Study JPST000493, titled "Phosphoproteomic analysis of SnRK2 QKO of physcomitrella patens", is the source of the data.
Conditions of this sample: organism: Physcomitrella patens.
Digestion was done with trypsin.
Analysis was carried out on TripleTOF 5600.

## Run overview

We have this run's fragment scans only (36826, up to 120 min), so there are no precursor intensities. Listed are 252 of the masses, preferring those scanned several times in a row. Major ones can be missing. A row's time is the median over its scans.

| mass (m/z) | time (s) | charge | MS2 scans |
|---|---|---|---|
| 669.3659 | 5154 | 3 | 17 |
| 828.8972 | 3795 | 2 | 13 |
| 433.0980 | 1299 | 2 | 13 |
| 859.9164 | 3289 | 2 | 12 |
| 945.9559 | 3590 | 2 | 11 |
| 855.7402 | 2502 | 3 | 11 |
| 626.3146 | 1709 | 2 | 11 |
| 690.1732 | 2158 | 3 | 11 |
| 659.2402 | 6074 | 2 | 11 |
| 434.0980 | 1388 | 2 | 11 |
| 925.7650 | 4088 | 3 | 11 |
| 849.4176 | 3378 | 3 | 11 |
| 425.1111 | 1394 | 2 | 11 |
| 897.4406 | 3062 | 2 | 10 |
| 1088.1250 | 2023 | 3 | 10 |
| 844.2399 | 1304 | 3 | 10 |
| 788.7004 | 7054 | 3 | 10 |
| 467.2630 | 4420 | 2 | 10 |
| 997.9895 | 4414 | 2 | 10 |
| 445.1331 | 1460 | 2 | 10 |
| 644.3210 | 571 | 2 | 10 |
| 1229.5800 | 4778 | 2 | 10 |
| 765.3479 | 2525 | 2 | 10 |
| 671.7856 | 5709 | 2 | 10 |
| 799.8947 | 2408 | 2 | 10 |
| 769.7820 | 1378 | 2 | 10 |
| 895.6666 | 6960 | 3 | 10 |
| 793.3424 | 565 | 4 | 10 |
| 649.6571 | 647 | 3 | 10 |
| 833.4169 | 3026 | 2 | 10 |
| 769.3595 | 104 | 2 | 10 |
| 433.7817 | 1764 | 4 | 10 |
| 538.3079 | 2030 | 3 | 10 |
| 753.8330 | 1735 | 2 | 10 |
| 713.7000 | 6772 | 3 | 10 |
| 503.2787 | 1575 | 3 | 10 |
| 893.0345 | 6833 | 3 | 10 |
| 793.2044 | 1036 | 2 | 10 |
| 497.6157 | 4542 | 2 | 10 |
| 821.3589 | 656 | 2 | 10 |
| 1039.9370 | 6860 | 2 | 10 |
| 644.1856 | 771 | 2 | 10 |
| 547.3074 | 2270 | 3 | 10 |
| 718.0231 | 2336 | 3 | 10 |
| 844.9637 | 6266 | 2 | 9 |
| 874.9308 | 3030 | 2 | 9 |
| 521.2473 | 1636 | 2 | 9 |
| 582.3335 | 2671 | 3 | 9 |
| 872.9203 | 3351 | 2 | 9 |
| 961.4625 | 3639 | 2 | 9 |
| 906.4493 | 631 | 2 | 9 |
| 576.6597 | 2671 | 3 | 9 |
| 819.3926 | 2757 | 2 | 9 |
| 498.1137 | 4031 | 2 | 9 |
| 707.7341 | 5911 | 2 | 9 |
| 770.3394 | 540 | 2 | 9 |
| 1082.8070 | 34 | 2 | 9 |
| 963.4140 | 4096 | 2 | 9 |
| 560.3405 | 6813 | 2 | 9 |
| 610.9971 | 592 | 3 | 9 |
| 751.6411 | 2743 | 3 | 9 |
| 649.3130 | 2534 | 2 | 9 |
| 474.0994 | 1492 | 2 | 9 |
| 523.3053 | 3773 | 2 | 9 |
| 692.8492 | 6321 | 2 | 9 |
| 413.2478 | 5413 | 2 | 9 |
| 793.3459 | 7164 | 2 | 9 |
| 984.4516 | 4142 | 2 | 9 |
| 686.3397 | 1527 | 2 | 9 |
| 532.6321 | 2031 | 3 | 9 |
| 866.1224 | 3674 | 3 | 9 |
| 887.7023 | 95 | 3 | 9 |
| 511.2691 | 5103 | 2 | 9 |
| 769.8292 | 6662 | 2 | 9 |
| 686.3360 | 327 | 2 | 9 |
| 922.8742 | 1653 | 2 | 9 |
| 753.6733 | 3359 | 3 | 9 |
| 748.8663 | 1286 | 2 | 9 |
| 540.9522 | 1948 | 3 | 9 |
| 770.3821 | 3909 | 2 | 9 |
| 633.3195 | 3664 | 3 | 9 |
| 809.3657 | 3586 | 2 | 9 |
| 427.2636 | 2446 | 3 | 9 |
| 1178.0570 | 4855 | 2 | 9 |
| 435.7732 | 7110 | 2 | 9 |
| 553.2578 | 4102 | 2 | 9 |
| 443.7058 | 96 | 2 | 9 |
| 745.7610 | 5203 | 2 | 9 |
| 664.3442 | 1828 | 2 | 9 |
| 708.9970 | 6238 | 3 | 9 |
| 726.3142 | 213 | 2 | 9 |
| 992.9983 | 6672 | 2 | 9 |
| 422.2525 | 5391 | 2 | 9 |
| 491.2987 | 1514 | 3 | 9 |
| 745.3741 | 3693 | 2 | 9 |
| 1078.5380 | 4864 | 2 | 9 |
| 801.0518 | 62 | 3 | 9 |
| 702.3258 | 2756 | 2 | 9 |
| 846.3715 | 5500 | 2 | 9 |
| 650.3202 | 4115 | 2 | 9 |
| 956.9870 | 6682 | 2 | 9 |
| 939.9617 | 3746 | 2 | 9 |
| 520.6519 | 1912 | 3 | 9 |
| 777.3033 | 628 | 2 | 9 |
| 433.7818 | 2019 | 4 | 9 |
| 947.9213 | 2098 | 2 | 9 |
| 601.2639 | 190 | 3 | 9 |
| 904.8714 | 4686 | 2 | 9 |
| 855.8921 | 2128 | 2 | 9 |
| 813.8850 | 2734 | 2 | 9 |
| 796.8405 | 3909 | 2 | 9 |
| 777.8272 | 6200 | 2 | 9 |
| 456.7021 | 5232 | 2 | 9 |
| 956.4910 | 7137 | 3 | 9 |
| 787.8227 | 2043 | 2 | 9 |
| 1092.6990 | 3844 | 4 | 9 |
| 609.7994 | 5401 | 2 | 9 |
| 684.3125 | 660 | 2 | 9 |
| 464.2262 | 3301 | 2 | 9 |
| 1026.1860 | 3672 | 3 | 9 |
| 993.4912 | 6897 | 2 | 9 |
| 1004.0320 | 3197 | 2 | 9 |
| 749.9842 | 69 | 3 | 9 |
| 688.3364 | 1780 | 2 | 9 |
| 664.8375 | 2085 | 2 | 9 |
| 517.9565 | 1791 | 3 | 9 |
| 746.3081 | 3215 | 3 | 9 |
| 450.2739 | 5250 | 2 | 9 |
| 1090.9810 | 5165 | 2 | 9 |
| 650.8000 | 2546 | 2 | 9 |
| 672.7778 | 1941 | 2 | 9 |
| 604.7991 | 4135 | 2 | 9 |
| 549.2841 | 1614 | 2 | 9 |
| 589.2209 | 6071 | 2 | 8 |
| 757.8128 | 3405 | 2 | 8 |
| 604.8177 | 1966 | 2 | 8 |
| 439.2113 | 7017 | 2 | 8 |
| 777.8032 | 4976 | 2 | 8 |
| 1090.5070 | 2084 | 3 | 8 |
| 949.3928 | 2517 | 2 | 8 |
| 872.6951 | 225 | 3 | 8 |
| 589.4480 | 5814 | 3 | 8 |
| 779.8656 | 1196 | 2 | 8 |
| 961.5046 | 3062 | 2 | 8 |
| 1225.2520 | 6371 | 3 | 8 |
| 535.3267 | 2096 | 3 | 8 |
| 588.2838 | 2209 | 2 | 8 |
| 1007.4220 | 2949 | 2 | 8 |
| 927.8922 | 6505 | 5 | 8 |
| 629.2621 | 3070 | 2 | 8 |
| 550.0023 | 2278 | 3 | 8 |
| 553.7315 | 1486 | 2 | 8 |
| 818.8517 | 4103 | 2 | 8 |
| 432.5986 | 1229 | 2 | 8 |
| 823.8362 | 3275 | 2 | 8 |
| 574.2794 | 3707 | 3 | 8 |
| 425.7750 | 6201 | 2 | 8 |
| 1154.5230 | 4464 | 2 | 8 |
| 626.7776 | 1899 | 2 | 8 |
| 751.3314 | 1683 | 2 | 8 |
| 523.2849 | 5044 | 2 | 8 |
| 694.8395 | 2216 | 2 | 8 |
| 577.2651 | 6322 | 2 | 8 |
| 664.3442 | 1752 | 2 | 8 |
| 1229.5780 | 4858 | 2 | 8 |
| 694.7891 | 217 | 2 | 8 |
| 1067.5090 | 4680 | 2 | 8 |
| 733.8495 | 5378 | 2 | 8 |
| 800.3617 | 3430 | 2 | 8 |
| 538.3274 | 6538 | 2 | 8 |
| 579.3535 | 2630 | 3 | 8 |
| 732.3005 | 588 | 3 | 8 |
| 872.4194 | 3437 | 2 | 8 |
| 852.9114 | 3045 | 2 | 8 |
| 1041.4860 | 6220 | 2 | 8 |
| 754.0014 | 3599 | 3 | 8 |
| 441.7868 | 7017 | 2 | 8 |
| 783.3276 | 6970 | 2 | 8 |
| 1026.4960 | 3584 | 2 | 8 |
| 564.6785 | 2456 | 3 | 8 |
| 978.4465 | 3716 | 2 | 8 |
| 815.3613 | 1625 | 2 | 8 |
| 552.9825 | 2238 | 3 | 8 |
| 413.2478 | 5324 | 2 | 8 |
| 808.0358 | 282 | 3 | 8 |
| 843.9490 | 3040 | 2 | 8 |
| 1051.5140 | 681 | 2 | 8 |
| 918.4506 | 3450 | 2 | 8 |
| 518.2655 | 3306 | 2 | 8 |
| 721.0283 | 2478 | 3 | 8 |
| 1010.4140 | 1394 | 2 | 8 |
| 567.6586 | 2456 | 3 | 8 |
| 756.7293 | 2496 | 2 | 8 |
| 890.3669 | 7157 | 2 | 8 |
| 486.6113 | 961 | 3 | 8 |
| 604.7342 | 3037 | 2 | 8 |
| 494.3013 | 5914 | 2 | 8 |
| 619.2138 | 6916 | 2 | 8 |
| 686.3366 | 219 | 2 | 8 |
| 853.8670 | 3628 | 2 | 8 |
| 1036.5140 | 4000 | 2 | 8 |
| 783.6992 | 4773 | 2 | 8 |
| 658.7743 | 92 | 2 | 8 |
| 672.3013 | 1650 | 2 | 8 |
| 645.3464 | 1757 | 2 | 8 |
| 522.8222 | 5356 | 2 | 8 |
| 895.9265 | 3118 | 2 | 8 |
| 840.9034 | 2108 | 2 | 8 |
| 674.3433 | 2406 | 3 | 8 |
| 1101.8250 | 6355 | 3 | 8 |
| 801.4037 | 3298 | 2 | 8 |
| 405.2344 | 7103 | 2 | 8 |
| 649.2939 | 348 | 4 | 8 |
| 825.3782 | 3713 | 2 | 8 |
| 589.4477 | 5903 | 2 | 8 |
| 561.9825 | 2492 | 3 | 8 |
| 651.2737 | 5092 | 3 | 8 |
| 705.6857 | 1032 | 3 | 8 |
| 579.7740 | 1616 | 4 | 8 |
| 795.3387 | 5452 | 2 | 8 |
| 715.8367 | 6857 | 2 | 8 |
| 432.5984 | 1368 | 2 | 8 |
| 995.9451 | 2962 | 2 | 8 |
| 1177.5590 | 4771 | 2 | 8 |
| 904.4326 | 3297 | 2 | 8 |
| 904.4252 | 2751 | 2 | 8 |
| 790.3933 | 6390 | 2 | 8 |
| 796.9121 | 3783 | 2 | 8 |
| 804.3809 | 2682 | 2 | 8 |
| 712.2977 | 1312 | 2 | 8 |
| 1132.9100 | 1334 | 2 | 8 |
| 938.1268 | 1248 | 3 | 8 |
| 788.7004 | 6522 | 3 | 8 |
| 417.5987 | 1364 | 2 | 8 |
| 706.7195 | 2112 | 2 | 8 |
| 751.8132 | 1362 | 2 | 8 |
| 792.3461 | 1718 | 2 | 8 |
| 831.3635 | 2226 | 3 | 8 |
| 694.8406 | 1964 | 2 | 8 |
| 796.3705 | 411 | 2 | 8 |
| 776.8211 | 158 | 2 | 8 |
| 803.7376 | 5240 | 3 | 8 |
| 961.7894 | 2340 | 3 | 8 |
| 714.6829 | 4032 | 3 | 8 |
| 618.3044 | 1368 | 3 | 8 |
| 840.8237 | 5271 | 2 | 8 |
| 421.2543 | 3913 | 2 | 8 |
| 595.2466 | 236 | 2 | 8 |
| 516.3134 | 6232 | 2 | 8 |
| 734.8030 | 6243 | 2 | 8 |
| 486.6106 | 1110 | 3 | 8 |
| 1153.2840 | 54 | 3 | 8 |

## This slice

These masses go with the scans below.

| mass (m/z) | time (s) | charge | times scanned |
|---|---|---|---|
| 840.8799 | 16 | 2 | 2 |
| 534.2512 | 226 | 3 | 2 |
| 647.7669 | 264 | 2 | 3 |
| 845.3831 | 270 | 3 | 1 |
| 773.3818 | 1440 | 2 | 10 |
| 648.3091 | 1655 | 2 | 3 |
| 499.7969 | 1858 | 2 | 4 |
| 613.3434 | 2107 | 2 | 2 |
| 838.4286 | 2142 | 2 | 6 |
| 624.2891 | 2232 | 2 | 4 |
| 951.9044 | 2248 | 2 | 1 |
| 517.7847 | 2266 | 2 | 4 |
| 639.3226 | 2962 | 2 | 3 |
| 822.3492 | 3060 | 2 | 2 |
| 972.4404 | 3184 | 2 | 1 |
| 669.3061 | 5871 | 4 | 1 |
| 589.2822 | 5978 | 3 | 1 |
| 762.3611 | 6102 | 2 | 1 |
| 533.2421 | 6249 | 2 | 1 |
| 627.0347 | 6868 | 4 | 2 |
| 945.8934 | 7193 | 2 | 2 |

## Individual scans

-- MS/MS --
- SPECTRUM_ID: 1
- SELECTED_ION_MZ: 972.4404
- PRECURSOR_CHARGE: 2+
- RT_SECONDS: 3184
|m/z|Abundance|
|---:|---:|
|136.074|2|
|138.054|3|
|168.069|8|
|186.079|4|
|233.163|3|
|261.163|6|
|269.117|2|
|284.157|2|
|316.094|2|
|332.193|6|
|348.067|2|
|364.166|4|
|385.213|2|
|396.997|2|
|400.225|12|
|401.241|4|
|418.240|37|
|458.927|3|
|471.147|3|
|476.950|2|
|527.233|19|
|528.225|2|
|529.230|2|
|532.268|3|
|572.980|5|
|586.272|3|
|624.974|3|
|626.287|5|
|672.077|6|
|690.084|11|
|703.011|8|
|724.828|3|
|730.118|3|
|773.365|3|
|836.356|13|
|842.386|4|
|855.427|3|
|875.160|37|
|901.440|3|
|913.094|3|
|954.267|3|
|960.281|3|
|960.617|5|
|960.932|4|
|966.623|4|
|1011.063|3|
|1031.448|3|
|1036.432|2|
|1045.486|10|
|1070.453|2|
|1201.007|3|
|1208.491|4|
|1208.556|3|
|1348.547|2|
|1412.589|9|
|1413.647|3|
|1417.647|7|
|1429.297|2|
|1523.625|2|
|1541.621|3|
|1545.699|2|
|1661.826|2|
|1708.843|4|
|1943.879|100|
Marked peaks:
364.166	y3 +C(cam)GK
527.233	y4 +Y
626.287	y5 +V
773.365	y6 +F
901.440	y7 +Q
1045.486	y9 +SG
1208.556	y10 +Y
1412.589	y12 +GM(ox)
1541.621	y13 +E
261.163	b2 +FI
332.193	b3 +A
532.268	b5 +AE
1417.647	b13
1523.625	y13-H2O
233.163	a2
1943.879	parent
136.074	immonium Y
Top hit: FIAAEGM(ox)YSGQFVYC(cam)GK [0.99]

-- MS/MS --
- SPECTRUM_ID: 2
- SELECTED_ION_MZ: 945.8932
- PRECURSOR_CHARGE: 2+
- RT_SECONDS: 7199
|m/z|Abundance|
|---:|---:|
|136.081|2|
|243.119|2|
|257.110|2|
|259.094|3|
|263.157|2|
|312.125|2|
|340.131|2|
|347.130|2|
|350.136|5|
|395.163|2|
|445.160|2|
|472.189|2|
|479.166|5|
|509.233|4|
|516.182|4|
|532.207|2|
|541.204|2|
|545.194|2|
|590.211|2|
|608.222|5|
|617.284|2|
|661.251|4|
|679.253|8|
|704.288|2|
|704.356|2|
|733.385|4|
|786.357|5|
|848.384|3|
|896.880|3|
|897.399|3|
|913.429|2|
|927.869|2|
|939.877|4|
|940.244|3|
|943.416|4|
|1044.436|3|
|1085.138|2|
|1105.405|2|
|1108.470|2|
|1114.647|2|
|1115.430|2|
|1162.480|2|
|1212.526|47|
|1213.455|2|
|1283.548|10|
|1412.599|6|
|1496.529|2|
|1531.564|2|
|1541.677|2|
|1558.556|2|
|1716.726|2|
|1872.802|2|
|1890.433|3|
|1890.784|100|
Marked peaks:
786.357	y8
1044.436	y10 +EE
1212.526	y12 +PA
1283.548	y13 +A
1412.599	y14 +E
1541.677	y15 +E
350.136	b3 +YGE
608.222	b5 +EE
679.253	b6 +A
897.399	y9-H2O
590.211	b5-H2O
661.251	b6-H2O
1890.784	parent
Top hit: YGEEEAPAEEGGYGGYGR [0.90]

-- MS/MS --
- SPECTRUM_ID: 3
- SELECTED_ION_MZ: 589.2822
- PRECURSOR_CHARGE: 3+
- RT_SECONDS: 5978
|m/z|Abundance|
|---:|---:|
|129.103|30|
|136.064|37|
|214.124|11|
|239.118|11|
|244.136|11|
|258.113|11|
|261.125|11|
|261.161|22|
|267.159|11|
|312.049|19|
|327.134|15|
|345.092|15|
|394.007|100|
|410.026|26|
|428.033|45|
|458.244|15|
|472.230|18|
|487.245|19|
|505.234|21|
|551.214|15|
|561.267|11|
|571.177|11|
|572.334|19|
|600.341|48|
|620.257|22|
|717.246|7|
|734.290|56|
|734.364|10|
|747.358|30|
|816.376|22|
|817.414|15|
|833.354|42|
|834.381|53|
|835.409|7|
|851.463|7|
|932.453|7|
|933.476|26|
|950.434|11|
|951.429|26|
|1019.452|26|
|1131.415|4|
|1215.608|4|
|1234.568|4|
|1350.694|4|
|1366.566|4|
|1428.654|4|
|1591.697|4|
Marked peaks:
505.234	y4
620.257	y5 +D
734.290	y6 +N
833.354	y7 +V
1019.452	y9 +SV
487.245	b5
600.341	b6 +I
747.358	b7 +M(ox)
834.381	b8 +S
933.476	b9 +V
129.103	y1-H2O
816.376	b8-H2O
572.334	a6
Top hit: KTGAEIM(ox)SVVNDDENK [0.90]

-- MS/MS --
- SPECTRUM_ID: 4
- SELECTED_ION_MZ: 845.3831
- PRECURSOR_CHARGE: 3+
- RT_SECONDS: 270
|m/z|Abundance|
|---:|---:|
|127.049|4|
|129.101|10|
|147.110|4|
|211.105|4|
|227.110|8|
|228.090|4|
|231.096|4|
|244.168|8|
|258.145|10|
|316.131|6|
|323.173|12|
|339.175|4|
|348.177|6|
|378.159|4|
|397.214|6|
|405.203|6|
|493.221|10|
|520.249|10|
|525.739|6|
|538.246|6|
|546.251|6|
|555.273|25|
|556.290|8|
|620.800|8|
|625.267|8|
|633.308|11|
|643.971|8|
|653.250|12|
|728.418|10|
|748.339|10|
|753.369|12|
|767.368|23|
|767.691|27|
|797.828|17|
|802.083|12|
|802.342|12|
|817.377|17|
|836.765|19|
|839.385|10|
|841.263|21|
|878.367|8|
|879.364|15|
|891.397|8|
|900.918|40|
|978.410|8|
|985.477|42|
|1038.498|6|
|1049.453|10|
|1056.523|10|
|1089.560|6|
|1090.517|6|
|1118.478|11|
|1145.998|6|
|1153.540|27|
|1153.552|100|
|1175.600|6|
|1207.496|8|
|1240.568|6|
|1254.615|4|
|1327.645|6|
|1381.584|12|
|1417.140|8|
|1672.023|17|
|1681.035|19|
Marked peaks:
244.168	y2 +PK
817.377	y7
985.477	y9 +PA
1056.523	y10 +A
1153.552	y11 +P
1240.568	y12 +S
620.800	y12 2+
1327.645	y13 +S
258.145	b2 +KE
653.250	b5 +ES(ph)V
879.364	b7 +PE
978.410	b8 +V
1049.453	b9 +A
1381.584	b13
1145.998	b22 2+
129.101	y1-H2O
520.249	y10-NH3 2+
1089.560	y11-CH4SO
555.273	b5-H3PO4
1038.498	b10-H3PO4
1118.478	b10-H2O
839.385	parent-H2O 3+
316.131	internal APM(ox)
Top hit: KEES(ph)VPEVASASSPAPAPM(ox)AEEPK [0.99]

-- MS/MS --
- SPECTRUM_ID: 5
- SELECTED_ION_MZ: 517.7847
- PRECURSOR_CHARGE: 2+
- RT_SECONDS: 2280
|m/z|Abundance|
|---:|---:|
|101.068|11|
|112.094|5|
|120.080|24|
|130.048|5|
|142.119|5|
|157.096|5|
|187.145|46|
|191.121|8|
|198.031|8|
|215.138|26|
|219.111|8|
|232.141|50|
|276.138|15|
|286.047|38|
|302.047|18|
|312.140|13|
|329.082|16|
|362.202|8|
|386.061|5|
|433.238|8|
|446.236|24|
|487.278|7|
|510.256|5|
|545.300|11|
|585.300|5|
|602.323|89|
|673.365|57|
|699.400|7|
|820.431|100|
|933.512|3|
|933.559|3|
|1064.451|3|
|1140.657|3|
Marked peaks:
232.141	y2 +GR
446.236	y4 +VD
545.300	y5 +V
602.323	y6 +G
673.365	y7 +A
820.431	y8 +F
933.512	y9 +L
215.138	b2 +TL
362.202	b3 +F
433.238	b4 +A
585.300	y6-NH3
187.145	a2
157.096	internal GV
219.111	internal FA
120.080	immonium F
Top hit: TLFAGVVDGR [0.99]

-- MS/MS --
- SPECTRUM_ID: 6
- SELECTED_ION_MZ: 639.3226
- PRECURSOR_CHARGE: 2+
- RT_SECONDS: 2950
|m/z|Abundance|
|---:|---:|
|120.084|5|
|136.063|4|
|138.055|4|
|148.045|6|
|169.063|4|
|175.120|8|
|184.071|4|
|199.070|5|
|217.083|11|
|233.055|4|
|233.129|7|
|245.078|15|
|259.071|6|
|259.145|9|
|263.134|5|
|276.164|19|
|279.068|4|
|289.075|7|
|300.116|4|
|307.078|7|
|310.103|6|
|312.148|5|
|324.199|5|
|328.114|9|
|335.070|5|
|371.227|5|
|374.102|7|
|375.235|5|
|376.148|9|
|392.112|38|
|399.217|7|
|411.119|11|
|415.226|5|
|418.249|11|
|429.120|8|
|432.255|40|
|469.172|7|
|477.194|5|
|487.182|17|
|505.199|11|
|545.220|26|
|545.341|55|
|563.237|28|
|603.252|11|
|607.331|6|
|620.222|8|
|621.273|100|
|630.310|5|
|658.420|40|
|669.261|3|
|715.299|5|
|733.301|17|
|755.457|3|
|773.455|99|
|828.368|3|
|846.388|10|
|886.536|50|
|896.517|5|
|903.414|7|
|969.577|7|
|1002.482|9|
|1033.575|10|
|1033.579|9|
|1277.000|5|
Marked peaks:
175.120	y1 +R
276.164	y2 +T
375.235	y3 +V
432.255	y4 +G
545.341	y5 +I
658.420	y6 +I
773.455	y7 +D
886.536	y8 +I
1033.575	y9 +M(ox)
245.078	b2 +DE
392.112	b3 +M(ox)
505.199	b4 +I
620.222	b5 +D
733.301	b6 +I
846.388	b7 +I
903.414	b8 +G
1002.482	b9 +V
259.145	y2-NH3
415.226	y4-NH3
969.577	y9-CH4SO
328.114	b3-CH4SO
374.102	b3-H2O
487.182	b4-H2O
715.299	b6-H2O
828.368	b7-H2O
217.083	a2
630.310	parent-H2O 2+
371.227	internal IGVT
Top hit: DEM(ox)IDIIGVTR [0.99]

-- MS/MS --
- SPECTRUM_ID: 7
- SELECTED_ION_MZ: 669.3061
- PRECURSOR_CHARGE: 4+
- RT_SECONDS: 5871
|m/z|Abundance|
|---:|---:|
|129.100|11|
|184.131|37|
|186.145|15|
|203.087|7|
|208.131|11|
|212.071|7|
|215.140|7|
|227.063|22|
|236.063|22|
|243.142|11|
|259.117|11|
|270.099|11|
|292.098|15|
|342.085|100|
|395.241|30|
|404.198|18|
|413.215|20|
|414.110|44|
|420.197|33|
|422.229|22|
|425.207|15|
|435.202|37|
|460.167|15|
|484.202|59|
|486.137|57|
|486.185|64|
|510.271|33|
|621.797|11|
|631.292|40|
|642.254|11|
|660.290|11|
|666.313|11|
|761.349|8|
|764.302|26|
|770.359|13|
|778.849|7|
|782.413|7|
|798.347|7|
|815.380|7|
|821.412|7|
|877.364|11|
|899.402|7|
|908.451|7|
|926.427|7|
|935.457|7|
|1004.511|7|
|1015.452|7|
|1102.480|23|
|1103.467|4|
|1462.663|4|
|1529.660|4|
Marked peaks:
413.215	y3 +HEK
510.271	y4 +P
764.302	y6 +SS(ph)
877.364	y7 +L
1102.480	y9 +PQ
435.202	y11 3+ +NS
129.100	b2 2+ +KK
815.380	b7
1015.452	b9 +EA
621.797	b11 2+ +NL
899.402	b16 2+
666.313	y6-H3PO4
1004.511	y9-H3PO4
798.347	b7-NH3
926.427	b8-H2O
Top hit: KKEDNAEEANLENSPQLSS(ph)PHEK [0.75]; or KKEDNAEEANLENSPQLS(ph)SPHEK [0.15]
The fragments leave the site open.

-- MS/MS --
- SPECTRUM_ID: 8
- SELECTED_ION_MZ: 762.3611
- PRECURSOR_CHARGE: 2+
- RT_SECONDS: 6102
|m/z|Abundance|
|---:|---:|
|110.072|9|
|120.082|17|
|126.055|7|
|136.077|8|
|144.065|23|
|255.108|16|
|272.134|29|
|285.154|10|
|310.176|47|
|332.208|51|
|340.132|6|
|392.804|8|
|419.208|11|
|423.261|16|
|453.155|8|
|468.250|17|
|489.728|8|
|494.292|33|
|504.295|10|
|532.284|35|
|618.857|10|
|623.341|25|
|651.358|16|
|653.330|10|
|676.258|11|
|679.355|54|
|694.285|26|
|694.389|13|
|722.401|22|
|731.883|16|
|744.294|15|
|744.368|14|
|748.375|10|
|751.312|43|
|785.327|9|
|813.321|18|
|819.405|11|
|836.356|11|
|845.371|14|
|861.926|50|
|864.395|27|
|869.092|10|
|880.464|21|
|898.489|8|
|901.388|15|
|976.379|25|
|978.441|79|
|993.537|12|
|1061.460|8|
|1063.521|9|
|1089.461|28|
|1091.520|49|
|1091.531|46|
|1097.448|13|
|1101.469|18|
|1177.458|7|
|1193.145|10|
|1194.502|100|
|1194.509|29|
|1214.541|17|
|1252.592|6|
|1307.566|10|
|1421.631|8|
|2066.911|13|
Marked peaks:
310.176	y2 +YK
423.261	y3 +I
494.292	y4 +A
623.341	y5 +E
845.371	y7 +C(triox)A
1252.592	y10 +FLF
272.134	b2 +DR
419.208	b3 +F
532.284	b4 +L
679.355	b5 +F
901.388	b7 +C(triox)A
1101.469	b9 +EA
1214.541	b10 +I
255.108	b2-NH3
813.321	b6-NH3
504.295	a4
651.358	a5
120.082	immonium F
136.077	immonium Y
Top hit: DRFLFC(triox)AEAIYK [0.45]; or DRFLFC(triox)AEALYK [0.45]
I/L variants: identical fragment masses.

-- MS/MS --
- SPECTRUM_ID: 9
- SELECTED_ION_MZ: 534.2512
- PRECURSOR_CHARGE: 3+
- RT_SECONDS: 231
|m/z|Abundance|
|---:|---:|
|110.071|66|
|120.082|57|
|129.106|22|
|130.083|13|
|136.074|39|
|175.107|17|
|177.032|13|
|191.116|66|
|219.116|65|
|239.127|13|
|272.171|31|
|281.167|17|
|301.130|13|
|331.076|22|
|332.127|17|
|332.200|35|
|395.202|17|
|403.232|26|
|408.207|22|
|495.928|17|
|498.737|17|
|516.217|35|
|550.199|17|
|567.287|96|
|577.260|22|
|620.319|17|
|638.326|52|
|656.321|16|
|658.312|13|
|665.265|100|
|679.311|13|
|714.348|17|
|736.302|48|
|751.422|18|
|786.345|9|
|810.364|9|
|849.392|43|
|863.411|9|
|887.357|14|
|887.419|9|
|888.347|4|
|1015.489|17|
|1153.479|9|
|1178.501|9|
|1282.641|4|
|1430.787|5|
Marked peaks:
714.348	y5
408.207	y6 2+ +T
1015.489	y8 +AE
658.312	y10 2+ +HY
786.345	b7
1153.479	b10 +THE
577.260	b10 2+
110.071	immonium H
136.074	immonium Y
Top hit: DGLHYAETHEW(ox)VK [0.30]; or DGLHYAETH(ox)EWVK [0.05]; or another sequence or form [0.65]
The fragments leave the site open.

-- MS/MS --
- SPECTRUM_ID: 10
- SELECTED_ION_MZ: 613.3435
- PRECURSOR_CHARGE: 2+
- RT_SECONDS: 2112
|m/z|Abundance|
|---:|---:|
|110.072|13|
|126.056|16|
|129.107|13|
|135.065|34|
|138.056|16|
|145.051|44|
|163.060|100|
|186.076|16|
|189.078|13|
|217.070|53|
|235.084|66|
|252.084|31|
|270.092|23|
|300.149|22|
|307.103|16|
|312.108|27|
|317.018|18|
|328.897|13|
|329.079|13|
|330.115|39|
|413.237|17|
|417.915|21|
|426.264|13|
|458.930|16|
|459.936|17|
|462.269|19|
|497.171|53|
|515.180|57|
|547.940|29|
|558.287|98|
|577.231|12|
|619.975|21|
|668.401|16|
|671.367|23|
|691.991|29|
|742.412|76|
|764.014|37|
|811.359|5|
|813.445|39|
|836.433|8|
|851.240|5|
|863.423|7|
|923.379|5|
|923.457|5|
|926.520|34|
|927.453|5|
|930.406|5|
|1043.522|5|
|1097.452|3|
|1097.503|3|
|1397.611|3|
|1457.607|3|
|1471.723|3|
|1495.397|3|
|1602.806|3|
Marked peaks:
558.287	y5
671.367	y6 +L
742.412	y7 +A
813.445	y8 +A
926.520	y9 +L
413.237	b4
668.401	b7 +AAL
Top hit: DAILAALPADQK [0.90]

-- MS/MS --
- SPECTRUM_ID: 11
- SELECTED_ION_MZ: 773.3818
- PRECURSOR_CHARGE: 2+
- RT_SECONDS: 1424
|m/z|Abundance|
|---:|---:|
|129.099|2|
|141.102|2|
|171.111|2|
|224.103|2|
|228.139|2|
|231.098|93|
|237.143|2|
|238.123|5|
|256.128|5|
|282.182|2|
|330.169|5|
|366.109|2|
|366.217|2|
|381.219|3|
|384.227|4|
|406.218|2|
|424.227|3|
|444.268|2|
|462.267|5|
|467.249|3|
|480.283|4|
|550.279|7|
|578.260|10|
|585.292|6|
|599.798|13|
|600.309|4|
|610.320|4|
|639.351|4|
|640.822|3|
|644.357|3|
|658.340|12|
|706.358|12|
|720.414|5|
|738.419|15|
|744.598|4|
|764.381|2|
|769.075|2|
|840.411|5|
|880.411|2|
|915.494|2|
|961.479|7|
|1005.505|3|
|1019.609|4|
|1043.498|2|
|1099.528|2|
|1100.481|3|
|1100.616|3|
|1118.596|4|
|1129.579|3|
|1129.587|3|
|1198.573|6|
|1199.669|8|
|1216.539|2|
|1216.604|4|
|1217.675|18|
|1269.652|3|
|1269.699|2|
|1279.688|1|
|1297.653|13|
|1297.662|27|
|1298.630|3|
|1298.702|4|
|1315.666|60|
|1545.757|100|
Marked peaks:
231.098	y2 +PD
330.169	y3 +V
585.292	y6 +PAS
840.411	y9 +PSA
366.109	b3 +T(ph)PS
578.260	b5 +LV
706.358	b6 +K
961.479	b9 +PSA
1129.579	b11 +PA
1216.604	b12 +S
1315.666	b13 +V
658.340	b13 2+
381.219	b4-H3PO4
480.283	b5-H3PO4
1198.573	b12-H2O
599.798	b12-H2O 2+
1217.675	b13-H3PO4
1297.653	b13-H2O
1298.630	b13-NH3
764.381	parent-H2O 2+
1545.757	parent
256.128	internal PSA
384.227	internal KPSA
Top hit: T(ph)PSLVKPSAPASVPD [0.85]; or TPS(ph)LVKPSAPASVPD [0.15]
The fragments leave the site open.

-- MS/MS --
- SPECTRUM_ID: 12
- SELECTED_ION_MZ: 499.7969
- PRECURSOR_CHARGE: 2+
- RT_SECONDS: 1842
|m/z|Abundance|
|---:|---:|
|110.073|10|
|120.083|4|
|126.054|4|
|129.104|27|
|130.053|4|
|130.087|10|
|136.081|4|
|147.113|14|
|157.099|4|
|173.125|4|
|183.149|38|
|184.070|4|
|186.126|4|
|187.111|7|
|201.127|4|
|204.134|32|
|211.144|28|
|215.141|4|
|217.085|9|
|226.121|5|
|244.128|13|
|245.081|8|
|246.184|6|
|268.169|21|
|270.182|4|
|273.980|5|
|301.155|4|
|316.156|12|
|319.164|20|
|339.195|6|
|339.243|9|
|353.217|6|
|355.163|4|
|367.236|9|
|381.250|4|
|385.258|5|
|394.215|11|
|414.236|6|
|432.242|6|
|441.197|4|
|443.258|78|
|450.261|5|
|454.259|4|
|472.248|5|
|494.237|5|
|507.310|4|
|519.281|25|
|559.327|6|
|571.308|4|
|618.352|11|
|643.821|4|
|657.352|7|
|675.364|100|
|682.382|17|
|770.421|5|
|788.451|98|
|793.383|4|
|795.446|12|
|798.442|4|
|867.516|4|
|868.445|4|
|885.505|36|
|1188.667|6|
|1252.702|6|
Marked peaks:
147.113	y1 +K
204.134	y2 +G
319.164	y3 +D
432.242	y4 +L
519.281	y5 +S
618.352	y6 +V
675.364	y7 +G
788.451	y8 +L
885.505	y9 +P
443.258	y9 2+
211.144	b2 +IP
381.250	b4 +LG
795.446	b8
129.104	y1-H2O
130.087	y1-NH3
187.111	y2-NH3
301.155	y3-H2O
414.236	y4-H2O
657.352	y7-H2O
183.149	a2
226.121	internal GVS-H2O
244.128	internal GVS
270.182	internal LGV
367.236	internal PLGV
Top hit: IPLGVSLDGK [0.99]

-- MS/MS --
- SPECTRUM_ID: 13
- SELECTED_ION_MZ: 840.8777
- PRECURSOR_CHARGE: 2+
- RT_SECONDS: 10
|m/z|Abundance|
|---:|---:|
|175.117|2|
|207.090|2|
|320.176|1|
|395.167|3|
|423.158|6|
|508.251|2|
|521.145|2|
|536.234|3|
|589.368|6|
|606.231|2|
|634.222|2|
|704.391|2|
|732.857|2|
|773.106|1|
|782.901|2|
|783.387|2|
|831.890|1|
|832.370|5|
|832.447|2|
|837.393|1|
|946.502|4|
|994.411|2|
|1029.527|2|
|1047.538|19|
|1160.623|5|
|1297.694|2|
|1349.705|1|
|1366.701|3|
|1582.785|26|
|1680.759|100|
Marked peaks:
175.117	y1 +R
589.368	y5
704.391	y6 +D
832.447	y7 +Q
946.502	y8 +N
1047.538	y9 +T
1160.623	y10 +I
1297.694	y11 +H
732.857	y12 2+ +S(ph)
521.145	b4
634.222	b5 +I
1029.527	y9-H2O
1366.701	y12-H3PO4
423.158	b4-H3PO4
994.411	b9-H3PO4
606.231	a5
831.890	parent-H2O 2+
832.370	parent-NH3 2+
1680.759	parent
Top hit: TDS(ph)HITNQDSTLLR [0.55]; or T(ph)DSHITNQDSTLLR [0.35]
The fragments leave the site open.

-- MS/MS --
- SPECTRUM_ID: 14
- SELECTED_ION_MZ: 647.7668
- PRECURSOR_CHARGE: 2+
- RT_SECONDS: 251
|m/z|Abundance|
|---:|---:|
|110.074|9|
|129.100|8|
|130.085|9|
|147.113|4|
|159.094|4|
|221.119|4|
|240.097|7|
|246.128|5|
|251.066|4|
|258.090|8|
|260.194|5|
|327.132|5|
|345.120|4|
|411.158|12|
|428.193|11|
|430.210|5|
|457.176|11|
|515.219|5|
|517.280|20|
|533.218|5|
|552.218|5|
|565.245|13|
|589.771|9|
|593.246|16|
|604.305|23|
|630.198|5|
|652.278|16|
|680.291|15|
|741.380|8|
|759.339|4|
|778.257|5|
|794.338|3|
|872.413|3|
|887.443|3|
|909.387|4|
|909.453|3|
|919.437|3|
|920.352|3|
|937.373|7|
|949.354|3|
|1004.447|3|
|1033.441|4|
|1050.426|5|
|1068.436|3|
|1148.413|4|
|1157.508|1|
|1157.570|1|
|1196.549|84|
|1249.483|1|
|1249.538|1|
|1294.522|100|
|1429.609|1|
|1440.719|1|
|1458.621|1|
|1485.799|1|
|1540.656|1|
Marked peaks:
147.113	y1 +K
260.194	y2 +I
517.280	y4 +PC(cam)
604.305	y5 +S
741.380	y6 +H
240.097	b2 +(pyro)-QQ
778.257	b6
1148.413	b9 +PC(cam)I
129.100	y1-H2O
130.085	y1-NH3
593.246	b5-H3PO4
680.291	b6-H3PO4
937.373	b8-H3PO4
1050.426	b9-H3PO4
1294.522	parent
345.120	internal SPC(cam)
110.074	immonium H
Top hit: (pyro)-QQS(ph)FHSPC(cam)IK [0.95]

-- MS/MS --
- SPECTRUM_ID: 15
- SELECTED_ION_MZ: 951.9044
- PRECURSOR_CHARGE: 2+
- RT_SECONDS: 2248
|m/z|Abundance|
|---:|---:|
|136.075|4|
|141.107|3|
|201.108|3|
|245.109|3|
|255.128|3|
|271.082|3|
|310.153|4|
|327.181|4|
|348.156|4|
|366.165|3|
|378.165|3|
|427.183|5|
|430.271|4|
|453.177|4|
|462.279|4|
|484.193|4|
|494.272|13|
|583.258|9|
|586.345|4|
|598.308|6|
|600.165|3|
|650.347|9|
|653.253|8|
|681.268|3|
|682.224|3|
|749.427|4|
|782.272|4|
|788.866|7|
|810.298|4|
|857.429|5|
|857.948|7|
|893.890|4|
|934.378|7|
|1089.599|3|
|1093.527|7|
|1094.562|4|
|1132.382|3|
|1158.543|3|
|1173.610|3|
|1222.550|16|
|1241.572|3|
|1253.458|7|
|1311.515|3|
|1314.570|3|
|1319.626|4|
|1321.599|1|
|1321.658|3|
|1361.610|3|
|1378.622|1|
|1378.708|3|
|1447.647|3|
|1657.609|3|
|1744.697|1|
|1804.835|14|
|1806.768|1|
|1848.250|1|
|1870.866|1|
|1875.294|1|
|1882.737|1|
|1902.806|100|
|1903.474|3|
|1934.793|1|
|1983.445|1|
Marked peaks:
494.272	y4
650.347	y6 +GV
749.427	y7 +V
1093.527	y10 +NDD
1222.550	y11 +E
810.298	b7
1253.458	b11
1657.609	b15
430.271	y4-CH4SO
1361.610	y13-NH3
1447.647	y14-H3PO4
788.866	y15-H3PO4 2+
427.183	b4-H3PO4
1902.806	parent
Top hit: DLES(ph)GVENDDVGVTM(ox)VK [0.99]

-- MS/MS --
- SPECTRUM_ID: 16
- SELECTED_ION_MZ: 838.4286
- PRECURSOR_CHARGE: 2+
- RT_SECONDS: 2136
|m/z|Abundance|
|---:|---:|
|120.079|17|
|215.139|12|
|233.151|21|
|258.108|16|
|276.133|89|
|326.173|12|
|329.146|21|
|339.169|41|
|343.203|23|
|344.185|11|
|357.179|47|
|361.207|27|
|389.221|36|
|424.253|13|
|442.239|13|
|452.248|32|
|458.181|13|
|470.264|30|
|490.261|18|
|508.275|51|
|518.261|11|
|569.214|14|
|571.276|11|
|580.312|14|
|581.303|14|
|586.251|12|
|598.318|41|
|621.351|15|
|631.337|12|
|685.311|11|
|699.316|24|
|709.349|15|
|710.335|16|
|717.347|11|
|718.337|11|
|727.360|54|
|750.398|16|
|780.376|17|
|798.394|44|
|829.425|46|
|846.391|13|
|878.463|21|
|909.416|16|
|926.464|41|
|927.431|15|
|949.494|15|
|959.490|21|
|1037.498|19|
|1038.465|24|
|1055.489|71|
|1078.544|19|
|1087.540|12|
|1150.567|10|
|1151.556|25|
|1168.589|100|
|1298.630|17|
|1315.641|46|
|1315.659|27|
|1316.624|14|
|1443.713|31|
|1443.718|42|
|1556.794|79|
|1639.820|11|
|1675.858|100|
Marked peaks:
233.151	y2 +LT
361.207	y3 +Q
508.275	y4 +F
621.351	y5 +I
750.398	y6 +E
878.463	y7 +Q
949.494	y8 +A
1078.544	y9 +E
357.179	b3 +EIN
470.264	b4 +L
598.318	b5 +Q
727.360	b6 +E
798.394	b7 +A
926.464	b8 +Q
1055.489	b9 +E
1168.589	b10 +I
1315.659	b11 +F
1443.713	b12 +Q
1556.794	b13 +L
343.203	y3-H2O
344.185	y3-NH3
490.261	y4-H2O
339.169	b3-H2O
452.248	b4-H2O
580.312	b5-H2O
581.303	b5-NH3
709.349	b6-H2O
710.335	b6-NH3
780.376	b7-H2O
909.416	b8-NH3
1037.498	b9-H2O
1038.465	b9-NH3
1150.567	b10-H2O
1151.556	b10-NH3
1298.630	b11-NH3
215.139	a2
829.425	parent-H2O 2+
1675.858	parent
258.108	internal QE
276.133	internal FQ
329.146	internal QEA
389.221	internal IFQ
518.261	internal QEIF
120.079	immonium F
Top hit: EINLQEAQEIFQLT [0.99]

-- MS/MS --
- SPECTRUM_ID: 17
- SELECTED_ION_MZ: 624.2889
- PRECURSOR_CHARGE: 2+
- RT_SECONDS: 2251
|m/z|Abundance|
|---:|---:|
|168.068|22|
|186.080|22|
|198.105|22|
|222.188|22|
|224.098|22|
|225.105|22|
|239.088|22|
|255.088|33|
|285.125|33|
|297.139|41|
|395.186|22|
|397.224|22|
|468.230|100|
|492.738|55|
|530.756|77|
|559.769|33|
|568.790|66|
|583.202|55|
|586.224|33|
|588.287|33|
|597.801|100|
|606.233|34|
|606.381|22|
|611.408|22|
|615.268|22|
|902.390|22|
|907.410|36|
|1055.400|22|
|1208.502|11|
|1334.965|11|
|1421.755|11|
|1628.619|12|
Marked peaks: none
Top hit: no reliable match

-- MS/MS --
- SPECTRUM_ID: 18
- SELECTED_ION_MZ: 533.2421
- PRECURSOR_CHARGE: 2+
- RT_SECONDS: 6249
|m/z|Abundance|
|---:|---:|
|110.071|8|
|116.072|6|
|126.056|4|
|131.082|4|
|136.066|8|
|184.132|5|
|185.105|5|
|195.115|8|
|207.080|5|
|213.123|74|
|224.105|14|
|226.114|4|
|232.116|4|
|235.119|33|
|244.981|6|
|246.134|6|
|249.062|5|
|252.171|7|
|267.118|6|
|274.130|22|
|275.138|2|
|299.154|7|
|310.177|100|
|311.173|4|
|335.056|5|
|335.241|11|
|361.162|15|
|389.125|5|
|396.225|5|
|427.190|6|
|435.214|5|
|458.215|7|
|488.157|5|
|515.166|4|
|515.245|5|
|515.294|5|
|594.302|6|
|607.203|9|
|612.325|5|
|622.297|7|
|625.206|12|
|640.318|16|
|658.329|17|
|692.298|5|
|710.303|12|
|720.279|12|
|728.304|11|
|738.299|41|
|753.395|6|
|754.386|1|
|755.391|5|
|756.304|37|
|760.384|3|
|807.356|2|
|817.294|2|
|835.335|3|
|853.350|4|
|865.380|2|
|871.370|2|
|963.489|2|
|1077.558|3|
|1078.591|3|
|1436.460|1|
Marked peaks: none
Top hit: no peptide assigned

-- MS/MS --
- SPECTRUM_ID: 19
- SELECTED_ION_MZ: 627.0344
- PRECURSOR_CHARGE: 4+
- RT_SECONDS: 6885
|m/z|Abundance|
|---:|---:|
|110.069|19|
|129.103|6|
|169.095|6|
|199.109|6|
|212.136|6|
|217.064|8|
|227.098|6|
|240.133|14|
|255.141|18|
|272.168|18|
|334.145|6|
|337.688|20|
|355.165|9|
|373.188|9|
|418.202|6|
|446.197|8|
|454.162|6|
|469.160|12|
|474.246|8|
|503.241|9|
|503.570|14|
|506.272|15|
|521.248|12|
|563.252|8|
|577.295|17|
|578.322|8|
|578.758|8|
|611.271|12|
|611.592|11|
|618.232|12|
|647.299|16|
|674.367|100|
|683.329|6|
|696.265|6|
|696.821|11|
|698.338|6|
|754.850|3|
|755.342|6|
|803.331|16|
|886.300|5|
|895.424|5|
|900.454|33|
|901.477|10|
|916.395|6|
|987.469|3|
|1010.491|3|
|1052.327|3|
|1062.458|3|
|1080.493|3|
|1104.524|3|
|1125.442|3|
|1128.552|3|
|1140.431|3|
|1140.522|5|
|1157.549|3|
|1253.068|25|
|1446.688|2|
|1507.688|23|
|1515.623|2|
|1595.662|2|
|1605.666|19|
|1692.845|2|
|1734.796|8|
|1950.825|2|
Marked peaks:
272.168	y2 +PR
506.272	y4 +AY
674.367	y6 +PA
337.688	y6 2+
900.454	y8 +PE
755.342	y13 2+
446.197	b4
1605.666	b14
803.331	b14 2+
916.395	b16 2+ +PE
255.141	y2-NH3
418.202	y3-NH3
647.299	b12-H3PO4 2+
696.821	b13-H3PO4 2+
1507.688	b14-H3PO4
169.095	internal PA
240.133	internal PAA
110.069	immonium H
Top hit: DSSRGS(ph)GRIEEHVDPEPAAYPR [0.65]; or DSS(ph)RGSGRIEEHVDPEPAAYPR [0.10]; or DS(ph)SRGSGRIEEHVDPEPAAYPR [0.10]
The fragments leave the site open.

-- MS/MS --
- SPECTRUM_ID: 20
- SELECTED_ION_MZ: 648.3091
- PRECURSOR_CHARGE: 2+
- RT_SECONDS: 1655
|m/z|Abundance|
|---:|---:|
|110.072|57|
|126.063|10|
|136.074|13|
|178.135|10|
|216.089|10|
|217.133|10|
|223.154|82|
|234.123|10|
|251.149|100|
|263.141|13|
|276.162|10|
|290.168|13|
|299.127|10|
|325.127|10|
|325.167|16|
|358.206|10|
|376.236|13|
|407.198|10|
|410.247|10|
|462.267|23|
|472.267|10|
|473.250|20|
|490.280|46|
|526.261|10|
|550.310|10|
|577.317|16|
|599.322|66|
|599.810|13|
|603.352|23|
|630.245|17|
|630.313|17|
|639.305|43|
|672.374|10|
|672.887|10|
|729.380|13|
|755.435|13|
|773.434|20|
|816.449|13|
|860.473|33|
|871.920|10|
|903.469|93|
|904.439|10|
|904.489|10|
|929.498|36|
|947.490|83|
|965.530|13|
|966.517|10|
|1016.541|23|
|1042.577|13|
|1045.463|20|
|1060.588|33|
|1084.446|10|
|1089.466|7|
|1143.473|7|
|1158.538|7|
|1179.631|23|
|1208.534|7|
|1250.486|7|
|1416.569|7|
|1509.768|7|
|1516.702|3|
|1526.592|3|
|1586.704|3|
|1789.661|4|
Marked peaks:
490.280	y4
603.352	y5 +L
1045.463	y9
1158.538	y10 +L
251.149	b2 +HL
526.261	b5 +SST
472.267	y4-H2O
473.250	y4-NH3
672.374	y6-H3PO4
773.434	y7-H3PO4
860.473	y8-H3PO4
947.490	y9-H3PO4
1060.588	y10-H3PO4
407.198	b4-H2O
223.154	a2
599.322	parent-H3PO4 2+
639.305	parent-H2O 2+
110.072	immonium H
Top hit: HLSSTS(ph)LPFAR [0.95]

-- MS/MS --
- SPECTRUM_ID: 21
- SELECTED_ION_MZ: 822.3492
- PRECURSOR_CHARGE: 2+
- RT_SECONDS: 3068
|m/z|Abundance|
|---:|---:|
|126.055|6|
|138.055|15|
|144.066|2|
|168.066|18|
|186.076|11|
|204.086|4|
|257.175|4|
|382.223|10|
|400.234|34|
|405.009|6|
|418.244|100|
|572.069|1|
Marked peaks: none
Top hit: SNSVHES(ph)TENLYAL [0.20]; or SNS(ph)VHESTENLYAL [0.15]; or S(ph)NSVHESTENLYAL [0.15]; or SNSVHEST(ph)ENLYAL [0.10]; or another sequence or form [0.40]
The fragments leave the site open.

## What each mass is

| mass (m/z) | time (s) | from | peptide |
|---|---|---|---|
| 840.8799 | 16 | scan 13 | TDS(ph)HITNQDSTLLR (site uncertain) |
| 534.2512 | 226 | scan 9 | DGLHYAETHEW(ox)VK (only a guess) |
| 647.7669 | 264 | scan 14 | (pyro)-QQS(ph)FHSPC(cam)IK |
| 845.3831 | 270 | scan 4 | KEES(ph)VPEVASASSPAPAPM(ox)AEEPK |
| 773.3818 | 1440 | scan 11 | T(ph)PSLVKPSAPASVPD (site uncertain) |
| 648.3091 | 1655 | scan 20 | HLSSTS(ph)LPFAR |
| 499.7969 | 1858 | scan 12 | IPLGVSLDGK |
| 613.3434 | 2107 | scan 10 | DAILAALPADQK |
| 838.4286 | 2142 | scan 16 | EINLQEAQEIFQLT |
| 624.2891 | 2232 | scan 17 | unknown |
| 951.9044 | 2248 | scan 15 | DLES(ph)GVENDDVGVTM(ox)VK |
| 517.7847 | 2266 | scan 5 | TLFAGVVDGR |
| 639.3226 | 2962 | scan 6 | DEM(ox)IDIIGVTR |
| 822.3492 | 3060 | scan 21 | SNSVHES(ph)TENLYAL (only a guess) |
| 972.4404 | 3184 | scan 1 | FIAAEGM(ox)YSGQFVYC(cam)GK |
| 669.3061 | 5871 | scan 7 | KKEDNAEEANLENSPQLSS(ph)PHEK (site uncertain) |
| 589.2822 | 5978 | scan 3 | KTGAEIM(ox)SVVNDDENK |
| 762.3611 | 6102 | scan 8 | DRFLFC(triox)AEAIYK (I or L uncertain) |
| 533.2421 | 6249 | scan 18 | unknown |
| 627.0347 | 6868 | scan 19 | DSSRGS(ph)GRIEEHVDPEPAAYPR (site uncertain) |
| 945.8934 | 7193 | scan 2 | YGEEEAPAEEGGYGGYGR |